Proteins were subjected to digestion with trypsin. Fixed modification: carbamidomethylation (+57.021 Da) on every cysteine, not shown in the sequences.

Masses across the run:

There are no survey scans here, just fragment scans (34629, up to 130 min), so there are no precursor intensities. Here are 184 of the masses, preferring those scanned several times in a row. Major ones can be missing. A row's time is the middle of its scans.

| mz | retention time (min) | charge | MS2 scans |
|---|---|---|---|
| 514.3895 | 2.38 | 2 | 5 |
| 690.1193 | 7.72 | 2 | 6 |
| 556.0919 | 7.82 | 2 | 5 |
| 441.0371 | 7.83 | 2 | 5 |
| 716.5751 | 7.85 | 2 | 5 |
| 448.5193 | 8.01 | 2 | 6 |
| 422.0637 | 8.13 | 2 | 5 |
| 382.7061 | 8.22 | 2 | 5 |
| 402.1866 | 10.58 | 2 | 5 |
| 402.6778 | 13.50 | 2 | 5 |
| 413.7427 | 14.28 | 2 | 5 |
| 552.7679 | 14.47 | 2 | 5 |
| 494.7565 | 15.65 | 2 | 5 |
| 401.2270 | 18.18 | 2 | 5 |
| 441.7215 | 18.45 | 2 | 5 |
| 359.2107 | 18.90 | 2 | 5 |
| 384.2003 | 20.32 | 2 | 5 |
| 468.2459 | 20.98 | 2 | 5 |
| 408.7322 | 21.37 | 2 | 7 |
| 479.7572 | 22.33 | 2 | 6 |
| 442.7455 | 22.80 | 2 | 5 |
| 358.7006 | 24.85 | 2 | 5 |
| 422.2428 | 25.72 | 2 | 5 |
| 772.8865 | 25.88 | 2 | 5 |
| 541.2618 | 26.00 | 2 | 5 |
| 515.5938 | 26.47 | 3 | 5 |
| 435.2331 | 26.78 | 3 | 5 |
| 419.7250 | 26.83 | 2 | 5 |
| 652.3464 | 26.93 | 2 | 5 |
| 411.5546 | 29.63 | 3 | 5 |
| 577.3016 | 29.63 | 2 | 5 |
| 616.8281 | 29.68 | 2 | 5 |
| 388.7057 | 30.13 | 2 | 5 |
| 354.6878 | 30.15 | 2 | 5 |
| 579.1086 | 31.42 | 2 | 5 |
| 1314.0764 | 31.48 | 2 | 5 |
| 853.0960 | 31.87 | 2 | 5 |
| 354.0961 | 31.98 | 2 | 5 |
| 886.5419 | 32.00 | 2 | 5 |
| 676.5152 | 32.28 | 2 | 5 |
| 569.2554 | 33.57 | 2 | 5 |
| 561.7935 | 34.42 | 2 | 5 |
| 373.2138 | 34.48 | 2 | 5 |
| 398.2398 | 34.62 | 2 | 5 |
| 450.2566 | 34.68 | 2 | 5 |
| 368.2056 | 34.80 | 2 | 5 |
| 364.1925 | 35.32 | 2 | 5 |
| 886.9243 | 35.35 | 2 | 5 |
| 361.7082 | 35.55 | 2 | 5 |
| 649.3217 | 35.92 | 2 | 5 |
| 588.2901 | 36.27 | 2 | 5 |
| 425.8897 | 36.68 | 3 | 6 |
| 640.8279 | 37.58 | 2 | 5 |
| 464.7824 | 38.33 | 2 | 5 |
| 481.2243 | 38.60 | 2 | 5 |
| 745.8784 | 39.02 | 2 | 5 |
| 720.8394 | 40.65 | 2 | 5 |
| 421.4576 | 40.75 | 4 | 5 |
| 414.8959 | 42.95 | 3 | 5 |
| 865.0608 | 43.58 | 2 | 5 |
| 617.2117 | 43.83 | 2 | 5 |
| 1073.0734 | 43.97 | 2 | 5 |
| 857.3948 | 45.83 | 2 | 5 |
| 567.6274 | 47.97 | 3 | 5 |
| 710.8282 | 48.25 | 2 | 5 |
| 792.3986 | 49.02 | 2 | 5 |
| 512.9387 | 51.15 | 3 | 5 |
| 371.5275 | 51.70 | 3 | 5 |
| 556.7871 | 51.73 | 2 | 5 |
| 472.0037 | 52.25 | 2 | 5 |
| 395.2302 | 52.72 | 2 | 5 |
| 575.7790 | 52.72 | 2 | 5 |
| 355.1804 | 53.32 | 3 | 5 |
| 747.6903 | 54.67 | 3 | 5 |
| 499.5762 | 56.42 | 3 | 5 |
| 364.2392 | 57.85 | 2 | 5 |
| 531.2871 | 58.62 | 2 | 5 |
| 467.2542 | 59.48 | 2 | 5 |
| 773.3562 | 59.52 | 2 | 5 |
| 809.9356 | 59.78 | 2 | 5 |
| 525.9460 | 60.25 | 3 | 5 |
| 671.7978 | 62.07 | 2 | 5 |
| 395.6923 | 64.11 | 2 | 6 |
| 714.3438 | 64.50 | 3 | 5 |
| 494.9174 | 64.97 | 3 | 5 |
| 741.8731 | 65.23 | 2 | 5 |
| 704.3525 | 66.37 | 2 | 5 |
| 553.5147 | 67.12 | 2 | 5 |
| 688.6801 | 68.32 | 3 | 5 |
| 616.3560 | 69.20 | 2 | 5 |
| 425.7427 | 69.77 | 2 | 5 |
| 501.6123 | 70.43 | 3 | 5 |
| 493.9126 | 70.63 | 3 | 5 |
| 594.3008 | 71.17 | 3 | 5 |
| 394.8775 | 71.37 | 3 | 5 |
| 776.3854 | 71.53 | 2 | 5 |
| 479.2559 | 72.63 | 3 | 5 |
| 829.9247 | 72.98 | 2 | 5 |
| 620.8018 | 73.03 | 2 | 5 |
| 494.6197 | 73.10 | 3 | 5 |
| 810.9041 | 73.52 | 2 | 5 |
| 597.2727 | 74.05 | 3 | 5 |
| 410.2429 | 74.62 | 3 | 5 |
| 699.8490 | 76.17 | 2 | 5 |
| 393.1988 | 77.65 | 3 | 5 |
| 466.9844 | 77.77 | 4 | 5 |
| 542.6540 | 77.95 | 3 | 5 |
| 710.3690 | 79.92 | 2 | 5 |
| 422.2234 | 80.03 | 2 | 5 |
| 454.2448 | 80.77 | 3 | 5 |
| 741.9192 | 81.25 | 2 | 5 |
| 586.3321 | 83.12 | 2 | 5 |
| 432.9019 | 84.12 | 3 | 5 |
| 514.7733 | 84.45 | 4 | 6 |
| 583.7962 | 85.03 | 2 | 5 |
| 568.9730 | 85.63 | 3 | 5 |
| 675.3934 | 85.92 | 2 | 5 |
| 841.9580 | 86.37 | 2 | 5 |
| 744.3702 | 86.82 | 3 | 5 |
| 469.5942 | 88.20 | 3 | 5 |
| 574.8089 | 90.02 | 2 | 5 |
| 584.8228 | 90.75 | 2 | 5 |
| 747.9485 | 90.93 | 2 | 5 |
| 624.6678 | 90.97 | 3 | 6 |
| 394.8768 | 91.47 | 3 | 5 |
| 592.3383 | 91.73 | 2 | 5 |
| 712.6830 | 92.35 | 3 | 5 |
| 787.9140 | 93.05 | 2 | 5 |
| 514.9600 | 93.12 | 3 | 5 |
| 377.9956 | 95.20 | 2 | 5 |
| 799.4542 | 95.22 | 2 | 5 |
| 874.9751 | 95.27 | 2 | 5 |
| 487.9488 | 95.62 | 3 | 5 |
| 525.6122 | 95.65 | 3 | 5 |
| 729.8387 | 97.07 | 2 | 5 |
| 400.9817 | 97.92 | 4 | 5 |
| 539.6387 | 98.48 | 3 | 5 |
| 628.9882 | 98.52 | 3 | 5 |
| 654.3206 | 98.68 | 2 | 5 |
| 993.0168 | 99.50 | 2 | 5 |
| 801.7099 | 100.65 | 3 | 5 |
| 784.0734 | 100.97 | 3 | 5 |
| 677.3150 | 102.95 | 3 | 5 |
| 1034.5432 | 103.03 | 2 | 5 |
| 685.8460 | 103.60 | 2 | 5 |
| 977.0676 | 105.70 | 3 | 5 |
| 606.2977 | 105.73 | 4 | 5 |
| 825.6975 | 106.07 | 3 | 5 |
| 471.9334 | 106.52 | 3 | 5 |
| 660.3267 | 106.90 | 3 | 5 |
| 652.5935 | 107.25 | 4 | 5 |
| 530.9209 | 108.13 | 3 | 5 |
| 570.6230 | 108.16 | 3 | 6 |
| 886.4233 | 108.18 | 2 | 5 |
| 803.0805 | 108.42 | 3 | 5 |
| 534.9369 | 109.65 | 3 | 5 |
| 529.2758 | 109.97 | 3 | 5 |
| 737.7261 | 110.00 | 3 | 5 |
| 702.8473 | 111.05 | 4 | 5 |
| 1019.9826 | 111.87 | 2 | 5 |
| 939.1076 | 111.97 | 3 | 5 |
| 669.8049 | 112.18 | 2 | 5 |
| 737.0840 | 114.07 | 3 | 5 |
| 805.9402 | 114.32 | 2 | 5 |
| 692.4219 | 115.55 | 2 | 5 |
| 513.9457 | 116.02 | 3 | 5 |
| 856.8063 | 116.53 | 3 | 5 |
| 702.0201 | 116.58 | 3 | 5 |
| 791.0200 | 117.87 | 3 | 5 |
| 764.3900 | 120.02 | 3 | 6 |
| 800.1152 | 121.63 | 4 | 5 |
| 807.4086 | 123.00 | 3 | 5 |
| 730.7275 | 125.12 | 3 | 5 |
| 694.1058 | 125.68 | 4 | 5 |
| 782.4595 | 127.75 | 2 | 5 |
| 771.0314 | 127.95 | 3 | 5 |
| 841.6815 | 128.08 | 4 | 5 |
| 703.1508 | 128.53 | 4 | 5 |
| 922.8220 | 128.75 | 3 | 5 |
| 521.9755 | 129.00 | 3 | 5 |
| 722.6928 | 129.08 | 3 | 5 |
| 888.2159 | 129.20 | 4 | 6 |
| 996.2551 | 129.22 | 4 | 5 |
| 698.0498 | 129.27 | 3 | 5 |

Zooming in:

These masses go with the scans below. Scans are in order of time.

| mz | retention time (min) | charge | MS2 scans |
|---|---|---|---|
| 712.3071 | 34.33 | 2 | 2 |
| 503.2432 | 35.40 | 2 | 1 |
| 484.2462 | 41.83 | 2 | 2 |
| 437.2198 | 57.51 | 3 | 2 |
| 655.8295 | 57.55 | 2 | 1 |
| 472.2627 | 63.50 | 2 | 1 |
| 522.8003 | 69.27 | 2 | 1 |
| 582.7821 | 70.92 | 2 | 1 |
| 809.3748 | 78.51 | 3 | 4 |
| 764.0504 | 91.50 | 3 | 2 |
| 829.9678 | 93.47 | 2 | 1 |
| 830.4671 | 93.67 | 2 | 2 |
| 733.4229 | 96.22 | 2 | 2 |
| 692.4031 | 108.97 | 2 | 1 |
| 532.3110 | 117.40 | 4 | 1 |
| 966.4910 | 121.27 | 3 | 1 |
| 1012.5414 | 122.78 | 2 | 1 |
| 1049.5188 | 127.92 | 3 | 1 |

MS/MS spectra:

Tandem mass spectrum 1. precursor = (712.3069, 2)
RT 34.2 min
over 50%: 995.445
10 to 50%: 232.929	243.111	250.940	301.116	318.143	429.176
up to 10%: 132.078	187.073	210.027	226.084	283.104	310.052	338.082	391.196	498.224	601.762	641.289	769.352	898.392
Assignment: ADNQPEQSYSER
Conf.: very high, 99%
Competing matches: n/a
Identified fragments: y3 (391.196), y5 (641.289), y6 (769.352), y7 (898.392), y8 (995.445), y8(2+) (498.224), b2 (187.073), b3 (301.116), b4 (429.176), b3-18 (283.104), int. NQ (243.111)

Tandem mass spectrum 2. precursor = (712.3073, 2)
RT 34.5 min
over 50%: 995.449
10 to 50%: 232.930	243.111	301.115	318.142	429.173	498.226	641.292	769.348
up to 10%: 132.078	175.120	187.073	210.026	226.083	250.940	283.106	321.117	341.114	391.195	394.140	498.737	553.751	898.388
Same precursor as scan 1 and at about the same time. Recurring here: scan 1's b3, b4, y3, y5, y6, y7, y8 and y8(2+).
Assignment: ADNQPEQSYSER
Conf.: very high, 99%
Competing matches: n/a
Identified fragments: y1 (175.120), y3 (391.195), y5 (641.292), y6 (769.348), y7 (898.388), y8 (995.449), y8(2+) (498.226), b2 (187.073), b3 (301.115), b4 (429.173), y9-17(2+) (553.751), b3-18 (283.106), int. NQ (243.111)

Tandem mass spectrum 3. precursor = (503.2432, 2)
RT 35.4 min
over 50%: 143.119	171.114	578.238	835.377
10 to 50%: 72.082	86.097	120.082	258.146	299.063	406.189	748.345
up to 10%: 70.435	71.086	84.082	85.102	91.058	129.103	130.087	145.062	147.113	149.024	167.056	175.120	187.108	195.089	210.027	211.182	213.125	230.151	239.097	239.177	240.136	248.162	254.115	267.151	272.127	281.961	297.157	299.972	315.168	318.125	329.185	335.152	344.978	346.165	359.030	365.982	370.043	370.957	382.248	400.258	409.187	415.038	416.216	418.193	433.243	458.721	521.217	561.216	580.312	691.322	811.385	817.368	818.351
Assignment: AVSGIGDACR
Conf.: very high, 99%
Competing matches: n/a
Identified fragments: y1 (175.120), y2 (335.152), y3 (406.189), y4 (521.217), y5 (578.238), y6 (691.322), y6(2+) (346.165), y7 (748.345), y8 (835.377), y8(2+) (418.193), b2 (171.114), b3 (258.146), b4 (315.168), y2-17 (318.125), y5-17 (561.216), y8-18 (817.368), y8-17 (818.351), y8-18(2+) (409.187), y9-18(2+) (458.721), b3-18 (240.136), b4-18 (297.157), a2 (143.119), a3 (230.151), int. SG (145.062), int. VS (187.108), immonium V (72.082), immonium L/I (86.097)

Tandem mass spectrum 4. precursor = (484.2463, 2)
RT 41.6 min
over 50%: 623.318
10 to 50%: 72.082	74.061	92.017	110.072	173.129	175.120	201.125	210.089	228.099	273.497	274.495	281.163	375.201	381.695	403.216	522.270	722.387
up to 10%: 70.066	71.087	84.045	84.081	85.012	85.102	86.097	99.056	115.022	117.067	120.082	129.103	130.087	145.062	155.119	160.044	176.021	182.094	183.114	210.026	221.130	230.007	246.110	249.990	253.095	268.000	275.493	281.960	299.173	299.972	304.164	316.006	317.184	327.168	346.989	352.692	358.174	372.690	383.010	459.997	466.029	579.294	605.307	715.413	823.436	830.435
Assignment: GSTVTFAER
Conf.: very high, 99%
Competing matches: n/a
Identified fragments: y1 (175.120), y2 (304.164), y3 (375.201), y4 (522.270), y5 (623.318), y6 (722.387), y7 (823.436), b2 (145.062), b3 (246.110), y3-17 (358.174), y5-18 (605.307), y6-18(2+) (352.692), y7-18(2+) (403.216), b3-18 (228.099), b4-18 (327.168), a2 (117.067), int. TV-28 (173.129), int. TV-18 (183.114), int. TV (201.125), immonium V (72.082), immonium T (74.061), immonium E-18 (84.045), immonium F (120.082)

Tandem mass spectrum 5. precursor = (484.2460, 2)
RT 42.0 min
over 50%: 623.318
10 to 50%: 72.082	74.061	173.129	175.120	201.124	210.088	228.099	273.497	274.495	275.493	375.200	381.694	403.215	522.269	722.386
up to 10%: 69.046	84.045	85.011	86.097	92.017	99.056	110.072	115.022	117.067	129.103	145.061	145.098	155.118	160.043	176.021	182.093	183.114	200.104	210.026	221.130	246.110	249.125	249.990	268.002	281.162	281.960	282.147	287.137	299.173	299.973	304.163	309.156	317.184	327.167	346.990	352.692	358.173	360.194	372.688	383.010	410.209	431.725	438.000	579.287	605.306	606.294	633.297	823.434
The same precursor as scan 4 and at about the same time. The peaks in common include scan 4's b3, y1, y2, y3, y4, y5, y6 and y7.
Assignment: GSTVTFAER
Conf.: very high, 99%
Competing matches: n/a
Identified fragments: y1 (175.120), y2 (304.163), y3 (375.200), y4 (522.269), y5 (623.318), y6 (722.386), y7 (823.434), b2 (145.061), b3 (246.110), y2-17 (287.137), y3-17 (358.173), y5-18 (605.306), y5-17 (606.294), y6-18(2+) (352.692), y7-18(2+) (403.215), b3-18 (228.099), b4-18 (327.167), a2 (117.067), int. TV-28 (173.129), int. TV-18 (183.114), int. TV (201.124), int. TF-28 (221.130), int. TF (249.125), immonium V (72.082), immonium T (74.061), immonium E-18 (84.045)

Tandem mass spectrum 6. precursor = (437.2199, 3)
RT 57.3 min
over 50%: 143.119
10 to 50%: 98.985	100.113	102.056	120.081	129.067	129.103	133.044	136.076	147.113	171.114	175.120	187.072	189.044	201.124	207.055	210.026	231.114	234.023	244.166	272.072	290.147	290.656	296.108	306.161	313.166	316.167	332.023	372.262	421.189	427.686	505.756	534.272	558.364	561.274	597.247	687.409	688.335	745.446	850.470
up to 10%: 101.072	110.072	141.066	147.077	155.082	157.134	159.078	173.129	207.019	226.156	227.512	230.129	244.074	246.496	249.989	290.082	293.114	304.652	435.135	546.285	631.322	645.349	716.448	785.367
Assignment: GLECYESVKPK
Conf.: very high, 99%
Competing matches: n/a
Identified fragments: y1 (147.113), y2 (244.166), y3 (372.262), y5 (558.364), y6 (687.409), y7 (850.470), y8(2+) (505.756), b2 (171.114), y1-18 (129.103), y2-18 (226.156), y9-18(2+) (561.274), a2 (143.119), immonium E (102.056), immonium C(cam) (133.044), immonium Y (136.076)

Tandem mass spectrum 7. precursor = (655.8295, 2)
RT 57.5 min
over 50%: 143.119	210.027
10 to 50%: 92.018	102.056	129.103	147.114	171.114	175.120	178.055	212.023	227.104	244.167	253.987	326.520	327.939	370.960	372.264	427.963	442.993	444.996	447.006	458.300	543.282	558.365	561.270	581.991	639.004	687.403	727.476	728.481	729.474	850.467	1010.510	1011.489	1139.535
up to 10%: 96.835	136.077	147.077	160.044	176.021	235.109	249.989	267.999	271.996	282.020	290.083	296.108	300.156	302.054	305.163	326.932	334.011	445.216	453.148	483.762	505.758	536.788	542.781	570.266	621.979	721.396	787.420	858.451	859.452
Assignment: GLECYESVKPK at M+1
Conf.: very high, 99%
Competing matches: n/a
Identified fragments: y1 (147.114), y2 (244.167), y3 (372.264), y5 (558.365), y6 (687.403), y7 (850.467), y8 (1010.510), y8(2+) (505.758), y9 (1139.535), y9(2+) (570.266), b2 (171.114), b3 (300.156), y1-18 (129.103), y9-18(2+) (561.270), a2 (143.119), int. ECY (453.148), immonium E (102.056), immonium Y (136.077)

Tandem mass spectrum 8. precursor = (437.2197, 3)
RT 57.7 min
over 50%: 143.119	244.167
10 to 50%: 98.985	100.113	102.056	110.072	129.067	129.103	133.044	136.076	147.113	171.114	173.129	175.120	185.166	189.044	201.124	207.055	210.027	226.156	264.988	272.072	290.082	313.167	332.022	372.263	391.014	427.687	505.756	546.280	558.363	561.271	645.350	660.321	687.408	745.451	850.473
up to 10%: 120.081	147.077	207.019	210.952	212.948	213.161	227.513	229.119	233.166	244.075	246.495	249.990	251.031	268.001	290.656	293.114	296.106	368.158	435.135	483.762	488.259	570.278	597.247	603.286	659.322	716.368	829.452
Same precursor as scan 6 and at about the same time. The peaks in common include scan 6's b2, y1, y2, y3, y5, y6, y7 and y8(2+).
Assignment: GLECYESVKPK
Conf.: very high, 99%
Competing matches: n/a
Identified fragments: y1 (147.113), y2 (244.167), y3 (372.263), y5 (558.363), y6 (687.408), y7 (850.473), y8(2+) (505.756), y9(2+) (570.278), b2 (171.114), y1-18 (129.103), y2-18 (226.156), y9-18(2+) (561.271), a2 (143.119), immonium E (102.056), immonium C(cam) (133.044), immonium Y (136.076)

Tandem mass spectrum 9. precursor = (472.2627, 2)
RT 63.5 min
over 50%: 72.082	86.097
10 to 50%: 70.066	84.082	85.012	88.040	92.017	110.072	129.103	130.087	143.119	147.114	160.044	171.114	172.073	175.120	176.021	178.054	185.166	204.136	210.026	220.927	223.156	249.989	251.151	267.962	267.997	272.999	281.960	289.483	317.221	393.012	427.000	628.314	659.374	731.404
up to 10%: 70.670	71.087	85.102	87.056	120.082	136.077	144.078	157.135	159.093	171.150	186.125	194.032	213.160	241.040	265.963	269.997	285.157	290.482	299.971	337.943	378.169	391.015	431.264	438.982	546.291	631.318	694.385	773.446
Assignment: NGLLDNGLK
Conf.: very high, 98%
Competing matches: n/a
Identified fragments: y1 (147.114), y3 (317.221), y4 (431.264), y5 (546.291), y6 (659.374), b2 (172.073), b3 (285.157), y1-18 (129.103), y1-17 (130.087), a1 (87.056), a2 (144.078), immonium K-17 (84.082), immonium L/I (86.097), immonium D (88.040)

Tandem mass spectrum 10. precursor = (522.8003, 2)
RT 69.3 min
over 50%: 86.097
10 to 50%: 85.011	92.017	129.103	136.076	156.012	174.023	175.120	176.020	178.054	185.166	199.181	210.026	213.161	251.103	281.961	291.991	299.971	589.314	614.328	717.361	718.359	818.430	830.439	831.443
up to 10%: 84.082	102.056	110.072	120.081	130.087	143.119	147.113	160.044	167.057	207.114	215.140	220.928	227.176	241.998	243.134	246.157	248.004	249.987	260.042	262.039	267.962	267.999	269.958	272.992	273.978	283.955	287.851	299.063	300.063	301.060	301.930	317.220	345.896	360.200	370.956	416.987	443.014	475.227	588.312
Assignment: LITGDVELGK
Conf.: high, 90%
Competing matches: n/a
Identified fragments: y1 (147.113), y3 (317.220), y8 (818.430), b2 (227.176), y1-18 (129.103), y1-17 (130.087), a2 (199.181), immonium K-17 (84.082), immonium L/I (86.097), immonium E (102.056)

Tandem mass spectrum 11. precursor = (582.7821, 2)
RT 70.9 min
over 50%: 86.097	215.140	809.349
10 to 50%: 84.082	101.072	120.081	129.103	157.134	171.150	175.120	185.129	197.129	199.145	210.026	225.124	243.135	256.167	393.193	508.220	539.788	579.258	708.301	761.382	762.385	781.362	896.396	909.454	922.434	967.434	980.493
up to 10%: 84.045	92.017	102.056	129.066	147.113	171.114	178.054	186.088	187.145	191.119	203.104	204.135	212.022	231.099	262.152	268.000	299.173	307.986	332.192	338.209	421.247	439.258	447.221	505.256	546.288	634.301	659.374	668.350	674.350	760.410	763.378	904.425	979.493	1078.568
Assignment: ELLTEADMSR
Conf.: very high, 99%
Competing matches: n/a
Identified fragments: y1 (175.120), y2 (262.152), y3 (393.193), y4 (508.220), y5 (579.258), y6 (708.301), y7 (809.349), y8 (922.434), b2 (243.135), y8-18 (904.425), b2-18 (225.124), b3-18 (338.209), b4-18 (439.258), a1 (102.056), a2 (215.140), int. TE-28 (203.104), int. TE (231.099), immonium E-18 (84.045), immonium L/I (86.097)
Another precursor seems to contribute: KVSISKENTTIVDGAGK [z=3] - y1 (147.113), y2 (204.135), y4 (332.192), y5 (447.221), y6 (546.288), y7 (659.374)

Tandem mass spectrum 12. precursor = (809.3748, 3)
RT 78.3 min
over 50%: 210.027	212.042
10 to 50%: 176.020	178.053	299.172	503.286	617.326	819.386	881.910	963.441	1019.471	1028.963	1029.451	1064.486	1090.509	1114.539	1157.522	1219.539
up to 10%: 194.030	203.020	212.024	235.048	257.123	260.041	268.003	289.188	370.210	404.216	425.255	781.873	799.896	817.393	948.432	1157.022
Assignment: LGQAMYEASQKEAAESDAAADAAK
Conf.: very high, 99%
Competing matches: n/a
Identified fragments: y3 (289.188), y4 (404.216), y7 (617.326), y9 (819.386), y10 (948.432), y11 (1019.471), y12 (1090.509), y13 (1219.539), y16(2+) (781.873), y17(2+) (817.393), y18(2+) (881.910), y19(2+) (963.441), y20(2+) (1028.963), y21(2+) (1064.486), y23(2+) (1157.022), b3 (299.172), b4 (370.210), int. GQA (257.123), y23(2+) isotope (1157.522)

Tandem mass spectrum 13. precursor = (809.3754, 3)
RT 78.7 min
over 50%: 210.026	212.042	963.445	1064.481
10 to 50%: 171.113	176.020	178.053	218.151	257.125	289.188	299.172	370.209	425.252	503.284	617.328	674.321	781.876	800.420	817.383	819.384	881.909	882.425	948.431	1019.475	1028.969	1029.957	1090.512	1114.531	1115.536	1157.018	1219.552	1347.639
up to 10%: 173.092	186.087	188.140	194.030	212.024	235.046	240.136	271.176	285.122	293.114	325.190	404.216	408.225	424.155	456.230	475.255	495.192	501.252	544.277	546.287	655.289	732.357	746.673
The same precursor as scan 12 and at about the same time. Recurring here: scan 12's y13, y16(2+), y17(2+), y18(2+), y19(2+), y20(2+), y21(2+) and y23(2+).
Assignment: LGQAMYEASQKEAAESDAAADAAK
Conf.: very high, 99%
Competing matches: n/a
Identified fragments: y2 (218.151), y3 (289.188), y4 (404.216), y5 (475.255), y6 (546.287), y7 (617.328), y8 (732.357), y9 (819.384), y10 (948.431), y11 (1019.475), y12 (1090.512), y13 (1219.552), y14 (1347.639), y14(2+) (674.321), y16(2+) (781.876), y17(2+) (817.383), y18(2+) (881.909), y19(2+) (963.445), y20(2+) (1028.969), y21(2+) (1064.481), y23(2+) (1157.018), b2 (171.113), b3 (299.172), b4 (370.209), b5 (501.252), a3 (271.176), int. GQ (186.087), int. GQA (257.125), int. YE (293.114), int. MYE (424.155), int. AMYE (495.192)

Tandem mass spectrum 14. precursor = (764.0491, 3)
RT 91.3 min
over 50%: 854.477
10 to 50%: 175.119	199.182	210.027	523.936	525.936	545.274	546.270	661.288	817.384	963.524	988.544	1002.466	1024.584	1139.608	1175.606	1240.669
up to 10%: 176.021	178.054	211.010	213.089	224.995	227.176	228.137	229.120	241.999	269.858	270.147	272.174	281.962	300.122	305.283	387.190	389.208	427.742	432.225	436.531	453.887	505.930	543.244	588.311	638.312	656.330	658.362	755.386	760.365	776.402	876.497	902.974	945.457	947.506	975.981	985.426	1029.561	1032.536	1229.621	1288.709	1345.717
Assignment: IDVLLHGQSPDIGQGVDNAADR
Conf.: very high, 99%
Competing matches: n/a
Identified fragments: y1 (175.119), y4 (432.225), y5 (546.270), y6 (661.288), y7 (760.365), y8 (817.384), y9 (945.457), y10 (1002.466), b2 (229.120), b8 (876.497), b9 (963.524), b11 (1175.606), b11(2+) (588.311), b12 (1288.709), b13 (1345.717), y10-17 (985.426), int. SPD (300.122)
Another precursor seems to contribute: STVTDGLPVIGESPR [z=2] - y2 (272.174), b4 (389.208), y5 (545.274), y8 (854.477), y10 (1024.584), y11 (1139.608), y12 (1240.669)

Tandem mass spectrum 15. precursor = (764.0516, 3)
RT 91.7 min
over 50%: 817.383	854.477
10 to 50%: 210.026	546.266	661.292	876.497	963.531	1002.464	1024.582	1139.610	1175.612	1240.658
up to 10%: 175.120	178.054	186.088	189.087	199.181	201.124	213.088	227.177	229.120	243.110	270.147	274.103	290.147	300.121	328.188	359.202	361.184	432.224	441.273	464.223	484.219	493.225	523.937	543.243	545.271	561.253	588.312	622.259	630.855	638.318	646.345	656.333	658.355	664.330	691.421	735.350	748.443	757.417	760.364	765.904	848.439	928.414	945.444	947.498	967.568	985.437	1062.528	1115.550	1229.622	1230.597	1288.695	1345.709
Same precursor as scan 14 and at about the same time. Shared peaks include that scan's y1, y4, y5, y6, y7, y8, y9 and y10.
Assignment: IDVLLHGQSPDIGQGVDNAADR
Conf.: very high, 99%
Competing matches: n/a
Identified fragments: y1 (175.120), y2 (290.147), y3 (361.184), y4 (432.224), y5 (546.266), y6 (661.292), y7 (760.364), y8 (817.383), y9 (945.444), y10 (1002.464), y11 (1115.550), b2 (229.120), b3 (328.188), b4 (441.273), b6 (691.421), b7 (748.443), b8 (876.497), b9 (963.531), b11 (1175.612), b11(2+) (588.312), b12 (1288.695), b13 (1345.709), b15(2+) (765.904), y9-17 (928.414), y9-18(2+) (464.223), y10-17 (985.437), y10-17(2+) (493.225), a2 (201.124), int. GQ (186.088), int. LL-28 (199.181), int. PD (213.088), int. LL (227.177), int. GQG (243.110), int. SPD (300.121)
Another precursor seems to contribute: STVTDGLPVIGESPR [z=2] - b2 (189.087), y5 (545.271), b6 (561.253), y6 (658.355), y8 (854.477), y9 (967.568), y10 (1024.582), y11 (1139.610), y12 (1240.658)

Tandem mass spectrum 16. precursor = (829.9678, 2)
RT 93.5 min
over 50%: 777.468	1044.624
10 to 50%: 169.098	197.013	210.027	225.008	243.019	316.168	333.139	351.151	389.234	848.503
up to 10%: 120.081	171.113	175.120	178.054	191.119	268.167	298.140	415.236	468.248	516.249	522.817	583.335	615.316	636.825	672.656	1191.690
Assignment: VAEPAFPVAPPPPTLR
Conf.: high, 90%
Competing matches: n/a
Identified fragments: y1 (175.120), y7 (777.468), y8 (848.503), y10 (1044.624), y10(2+) (522.817), y11 (1191.690), b2 (171.113), b5 (468.248), b6 (615.316), int. PA (169.098), int. PVA (268.167), int. AEP (298.140), int. PAF (316.168), int. AFPV (415.236), immonium F (120.081)

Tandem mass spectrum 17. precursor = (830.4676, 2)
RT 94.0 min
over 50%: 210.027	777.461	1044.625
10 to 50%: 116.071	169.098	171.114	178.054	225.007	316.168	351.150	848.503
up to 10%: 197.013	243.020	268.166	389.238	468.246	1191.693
Assignment: VAEPAFPVAPPPPTLR at M+1
Conf.: high, 90%
Competing matches: n/a
Identified fragments: y7 (777.461), y8 (848.503), y10 (1044.625), y11 (1191.693), b2 (171.114), b5 (468.246), int. PA (169.098), int. PVA (268.166), int. PAF (316.168)

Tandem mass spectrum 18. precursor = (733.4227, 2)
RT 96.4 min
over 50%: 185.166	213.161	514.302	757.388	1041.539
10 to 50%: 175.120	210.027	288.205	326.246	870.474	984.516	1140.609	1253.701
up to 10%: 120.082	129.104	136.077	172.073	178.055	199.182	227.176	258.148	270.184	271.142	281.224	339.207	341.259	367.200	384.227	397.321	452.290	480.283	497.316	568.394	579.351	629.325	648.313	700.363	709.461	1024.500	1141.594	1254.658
Assignment: VILVGNLGADPEIR
Conf.: very high, 99%
Competing matches: n/a
Identified fragments: y1 (175.120), y2 (288.205), y4 (514.302), y5 (629.325), y6 (700.363), y7 (757.388), y8 (870.474), y9 (984.516), y10 (1041.539), y11 (1140.609), y12 (1253.701), b2 (213.161), b3 (326.246), b7 (709.461), b6-17 (579.351), a2 (185.166), int. GN (172.073), int. IL-28 (199.182), int. IL (227.176), int. LVG (270.184), int. VGN (271.142), int. LVGN (384.227)

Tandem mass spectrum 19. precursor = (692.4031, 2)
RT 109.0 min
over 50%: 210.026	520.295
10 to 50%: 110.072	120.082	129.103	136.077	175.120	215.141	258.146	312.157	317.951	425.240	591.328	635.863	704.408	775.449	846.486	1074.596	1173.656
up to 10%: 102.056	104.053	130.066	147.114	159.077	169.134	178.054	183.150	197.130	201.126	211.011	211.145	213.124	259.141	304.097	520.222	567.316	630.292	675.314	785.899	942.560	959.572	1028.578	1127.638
Assignment: IPVDLAALPVYGR
Conf.: very high, 99%
Competing matches: n/a
Identified fragments: y1 (175.120), y5 (591.328), y6 (704.408), y7 (775.449), y8 (846.486), y9 (959.572), y10 (1074.596), y12(2+) (635.863), b2 (211.145), b4 (425.240), a2 (183.150), int. PVD (312.157), int. PVDLAA (567.316), immonium Y (136.077)

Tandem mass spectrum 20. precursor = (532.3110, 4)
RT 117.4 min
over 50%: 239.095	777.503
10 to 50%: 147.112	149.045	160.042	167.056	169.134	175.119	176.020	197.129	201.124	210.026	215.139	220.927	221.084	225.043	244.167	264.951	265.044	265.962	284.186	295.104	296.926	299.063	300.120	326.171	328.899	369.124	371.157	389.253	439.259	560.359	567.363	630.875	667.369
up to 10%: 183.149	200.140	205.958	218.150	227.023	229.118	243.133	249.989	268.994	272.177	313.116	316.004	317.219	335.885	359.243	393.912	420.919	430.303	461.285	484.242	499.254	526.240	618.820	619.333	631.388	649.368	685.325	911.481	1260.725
Assignment: PVELLDAKPSDALPIHLVAK
Conf.: very high, 99%
Competing matches: n/a
Identified fragments: y1 (147.112), y2 (218.150), y3 (317.219), y4 (430.303), y5 (567.363), y5(2+) (284.186), y7 (777.503), y7(2+) (389.253), y12 (1260.725), y12(2+) (630.875), y12(3+) (420.919), b2 (197.129), b3 (326.171), b4 (439.259), b6 (667.369), b12(2+) (618.820), y2-18 (200.140), y2-17 (201.124), b6-18 (649.368), a2 (169.134), int. PSD (300.120), int. PSDA (371.157), int. LPIH (461.285), int. PSDAL (484.242), int. PIHLV (560.359)

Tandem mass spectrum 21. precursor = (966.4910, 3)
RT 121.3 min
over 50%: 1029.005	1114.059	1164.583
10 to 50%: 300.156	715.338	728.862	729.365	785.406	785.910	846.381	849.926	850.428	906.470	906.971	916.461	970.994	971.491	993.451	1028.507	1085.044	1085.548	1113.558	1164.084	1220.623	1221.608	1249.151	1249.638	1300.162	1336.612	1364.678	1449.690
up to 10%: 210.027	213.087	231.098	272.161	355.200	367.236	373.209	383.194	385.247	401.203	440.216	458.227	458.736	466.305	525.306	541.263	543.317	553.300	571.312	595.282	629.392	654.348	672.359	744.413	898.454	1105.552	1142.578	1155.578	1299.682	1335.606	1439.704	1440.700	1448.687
Assignment: GLETGLTGLDEIEIPGIGTDGDDRNAIR
Conf.: very high, 99%
Competing matches: n/a
Identified fragments: y5 (629.392), y6 (744.413), y8 (916.461), y8(2+) (458.736), y11(2+) (595.282), y14(2+) (728.862), y15(2+) (785.406), y16(2+) (849.926), y17(2+) (906.470), y18(2+) (970.994), y19(2+) (1028.507), y20(2+) (1085.044), y21(2+) (1113.558), y22(2+) (1164.084), y23(2+) (1220.623), y24(2+) (1249.151), b3 (300.156), b4 (401.203), b5 (458.227), b6 (571.312), b7 (672.359), y8-18 (898.454), y14-17 (1439.704), y22-17(2+) (1155.578), b4-18 (383.194), b5-18 (440.216), b6-18 (553.300), b7-18 (654.348), a3 (272.161), a4 (373.209), a6 (543.317), int. ET-18 (213.087), int. ET (231.098), int. PGIGTD (541.263), y14(2+) isotope (729.365), y15(2+) isotope (785.910), y16(2+) isotope (850.428), y17(2+) isotope (906.971), y18(2+) isotope (971.491), y19(2+) isotope (1029.005), y20(2+) isotope (1085.548), y21(2+) isotope (1114.059), y22(2+) isotope (1164.583), y14-17 isotope (1440.700)
Another precursor seems to contribute: VALTVIDNIFMPQDAER [z=2] - b4 (385.247), y6 (715.338), y7 (846.381), y8 (993.451), y11 (1335.606), y12 (1448.687)

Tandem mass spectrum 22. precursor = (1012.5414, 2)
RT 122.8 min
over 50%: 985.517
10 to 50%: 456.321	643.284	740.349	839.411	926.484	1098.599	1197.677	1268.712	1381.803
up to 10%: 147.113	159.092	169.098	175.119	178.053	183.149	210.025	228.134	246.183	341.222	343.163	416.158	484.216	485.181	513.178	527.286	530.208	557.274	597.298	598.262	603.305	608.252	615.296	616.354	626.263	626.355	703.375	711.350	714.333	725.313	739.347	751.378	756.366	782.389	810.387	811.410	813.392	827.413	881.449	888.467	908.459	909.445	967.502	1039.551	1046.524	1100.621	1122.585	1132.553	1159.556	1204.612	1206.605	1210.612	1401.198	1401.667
Assignment: GGWDNLLAVIPGGASCPLVK
Conf.: high, 90%
Competing matches: n/a
Identified fragments: y1 (147.113), y2 (246.183), y4 (456.321), y5 (616.354), y6 (703.375), y9 (888.467), y10 (985.517), y11 (1098.599), y12 (1197.677), y13 (1268.712), y14 (1381.803), b4 (416.158), b5 (530.208), b6 (643.284), b7 (756.366), b8 (827.413), b9 (926.484), b10 (1039.551), y10-18 (967.502), y13-17(2+) (626.355), b5-17 (513.178), b6-17 (626.263), b7-17 (739.347), b8-17 (810.387), b9-18 (908.459), b9-17 (909.445), a6 (615.296), int. NL (228.134), int. NLL (341.222), int. DNL (343.163), immonium W (159.092)

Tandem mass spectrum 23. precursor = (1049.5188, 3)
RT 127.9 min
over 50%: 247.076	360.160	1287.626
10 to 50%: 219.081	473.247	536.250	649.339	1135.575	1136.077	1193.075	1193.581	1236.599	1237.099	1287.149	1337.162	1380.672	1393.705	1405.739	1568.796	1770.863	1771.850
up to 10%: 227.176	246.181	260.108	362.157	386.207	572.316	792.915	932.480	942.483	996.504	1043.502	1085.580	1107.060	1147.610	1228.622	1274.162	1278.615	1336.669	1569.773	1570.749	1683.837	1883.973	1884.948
Assignment: DMLLVTSN[Deamidated]GSELLSDYADTDKLILCGTAK at M+2
Conf.: high, 90%
Competing matches: n/a
Identified fragments: y5 (536.250), y6 (649.339), y13 (1405.739), y14 (1568.796), y15 (1683.837), y16 (1770.863), y17 (1883.973), y17(2+) (942.483), y20(2+) (1107.060), y21(2+) (1135.575), y22(2+) (1193.075), y23(2+) (1236.599), y24(2+) (1287.149), y25(2+) (1336.669), b2 (247.076), b3 (360.160), b4 (473.247), b5 (572.316), y24-17(2+) (1278.615), a2 (219.081), int. LL (227.176), y21(2+) isotope (1136.077), y22(2+) isotope (1193.581), y23(2+) isotope (1237.099), y25(2+) isotope (1337.162)

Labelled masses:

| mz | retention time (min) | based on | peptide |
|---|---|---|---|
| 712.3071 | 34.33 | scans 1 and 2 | ADNQPEQSYSER |
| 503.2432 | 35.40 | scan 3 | AVSGIGDACR |
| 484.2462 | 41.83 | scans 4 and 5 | GSTVTFAER |
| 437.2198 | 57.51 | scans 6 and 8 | GLECYESVKPK |
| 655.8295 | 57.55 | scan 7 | GLECYESVKPK at M+1 |
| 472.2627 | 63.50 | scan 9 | NGLLDNGLK |
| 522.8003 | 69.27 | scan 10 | LITGDVELGK |
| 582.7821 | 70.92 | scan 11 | ELLTEADMSR |
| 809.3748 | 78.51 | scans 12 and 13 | LGQAMYEASQKEAAESDAAADAAK |
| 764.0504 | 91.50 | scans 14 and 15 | IDVLLHGQSPDIGQGVDNAADR |
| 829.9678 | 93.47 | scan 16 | VAEPAFPVAPPPPTLR |
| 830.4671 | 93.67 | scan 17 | VAEPAFPVAPPPPTLR at M+1 |
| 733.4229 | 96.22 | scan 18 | VILVGNLGADPEIR |
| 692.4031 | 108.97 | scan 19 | IPVDLAALPVYGR |
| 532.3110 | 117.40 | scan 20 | PVELLDAKPSDALPIHLVAK |
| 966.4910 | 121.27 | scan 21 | GLETGLTGLDEIEIPGIGTDGDDRNAIR |
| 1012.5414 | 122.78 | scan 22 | GGWDNLLAVIPGGASCPLVK |
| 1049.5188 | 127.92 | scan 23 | DMLLVTSN[Deamidated]GSELLSDYADTDKLILCGTAK at M+2 |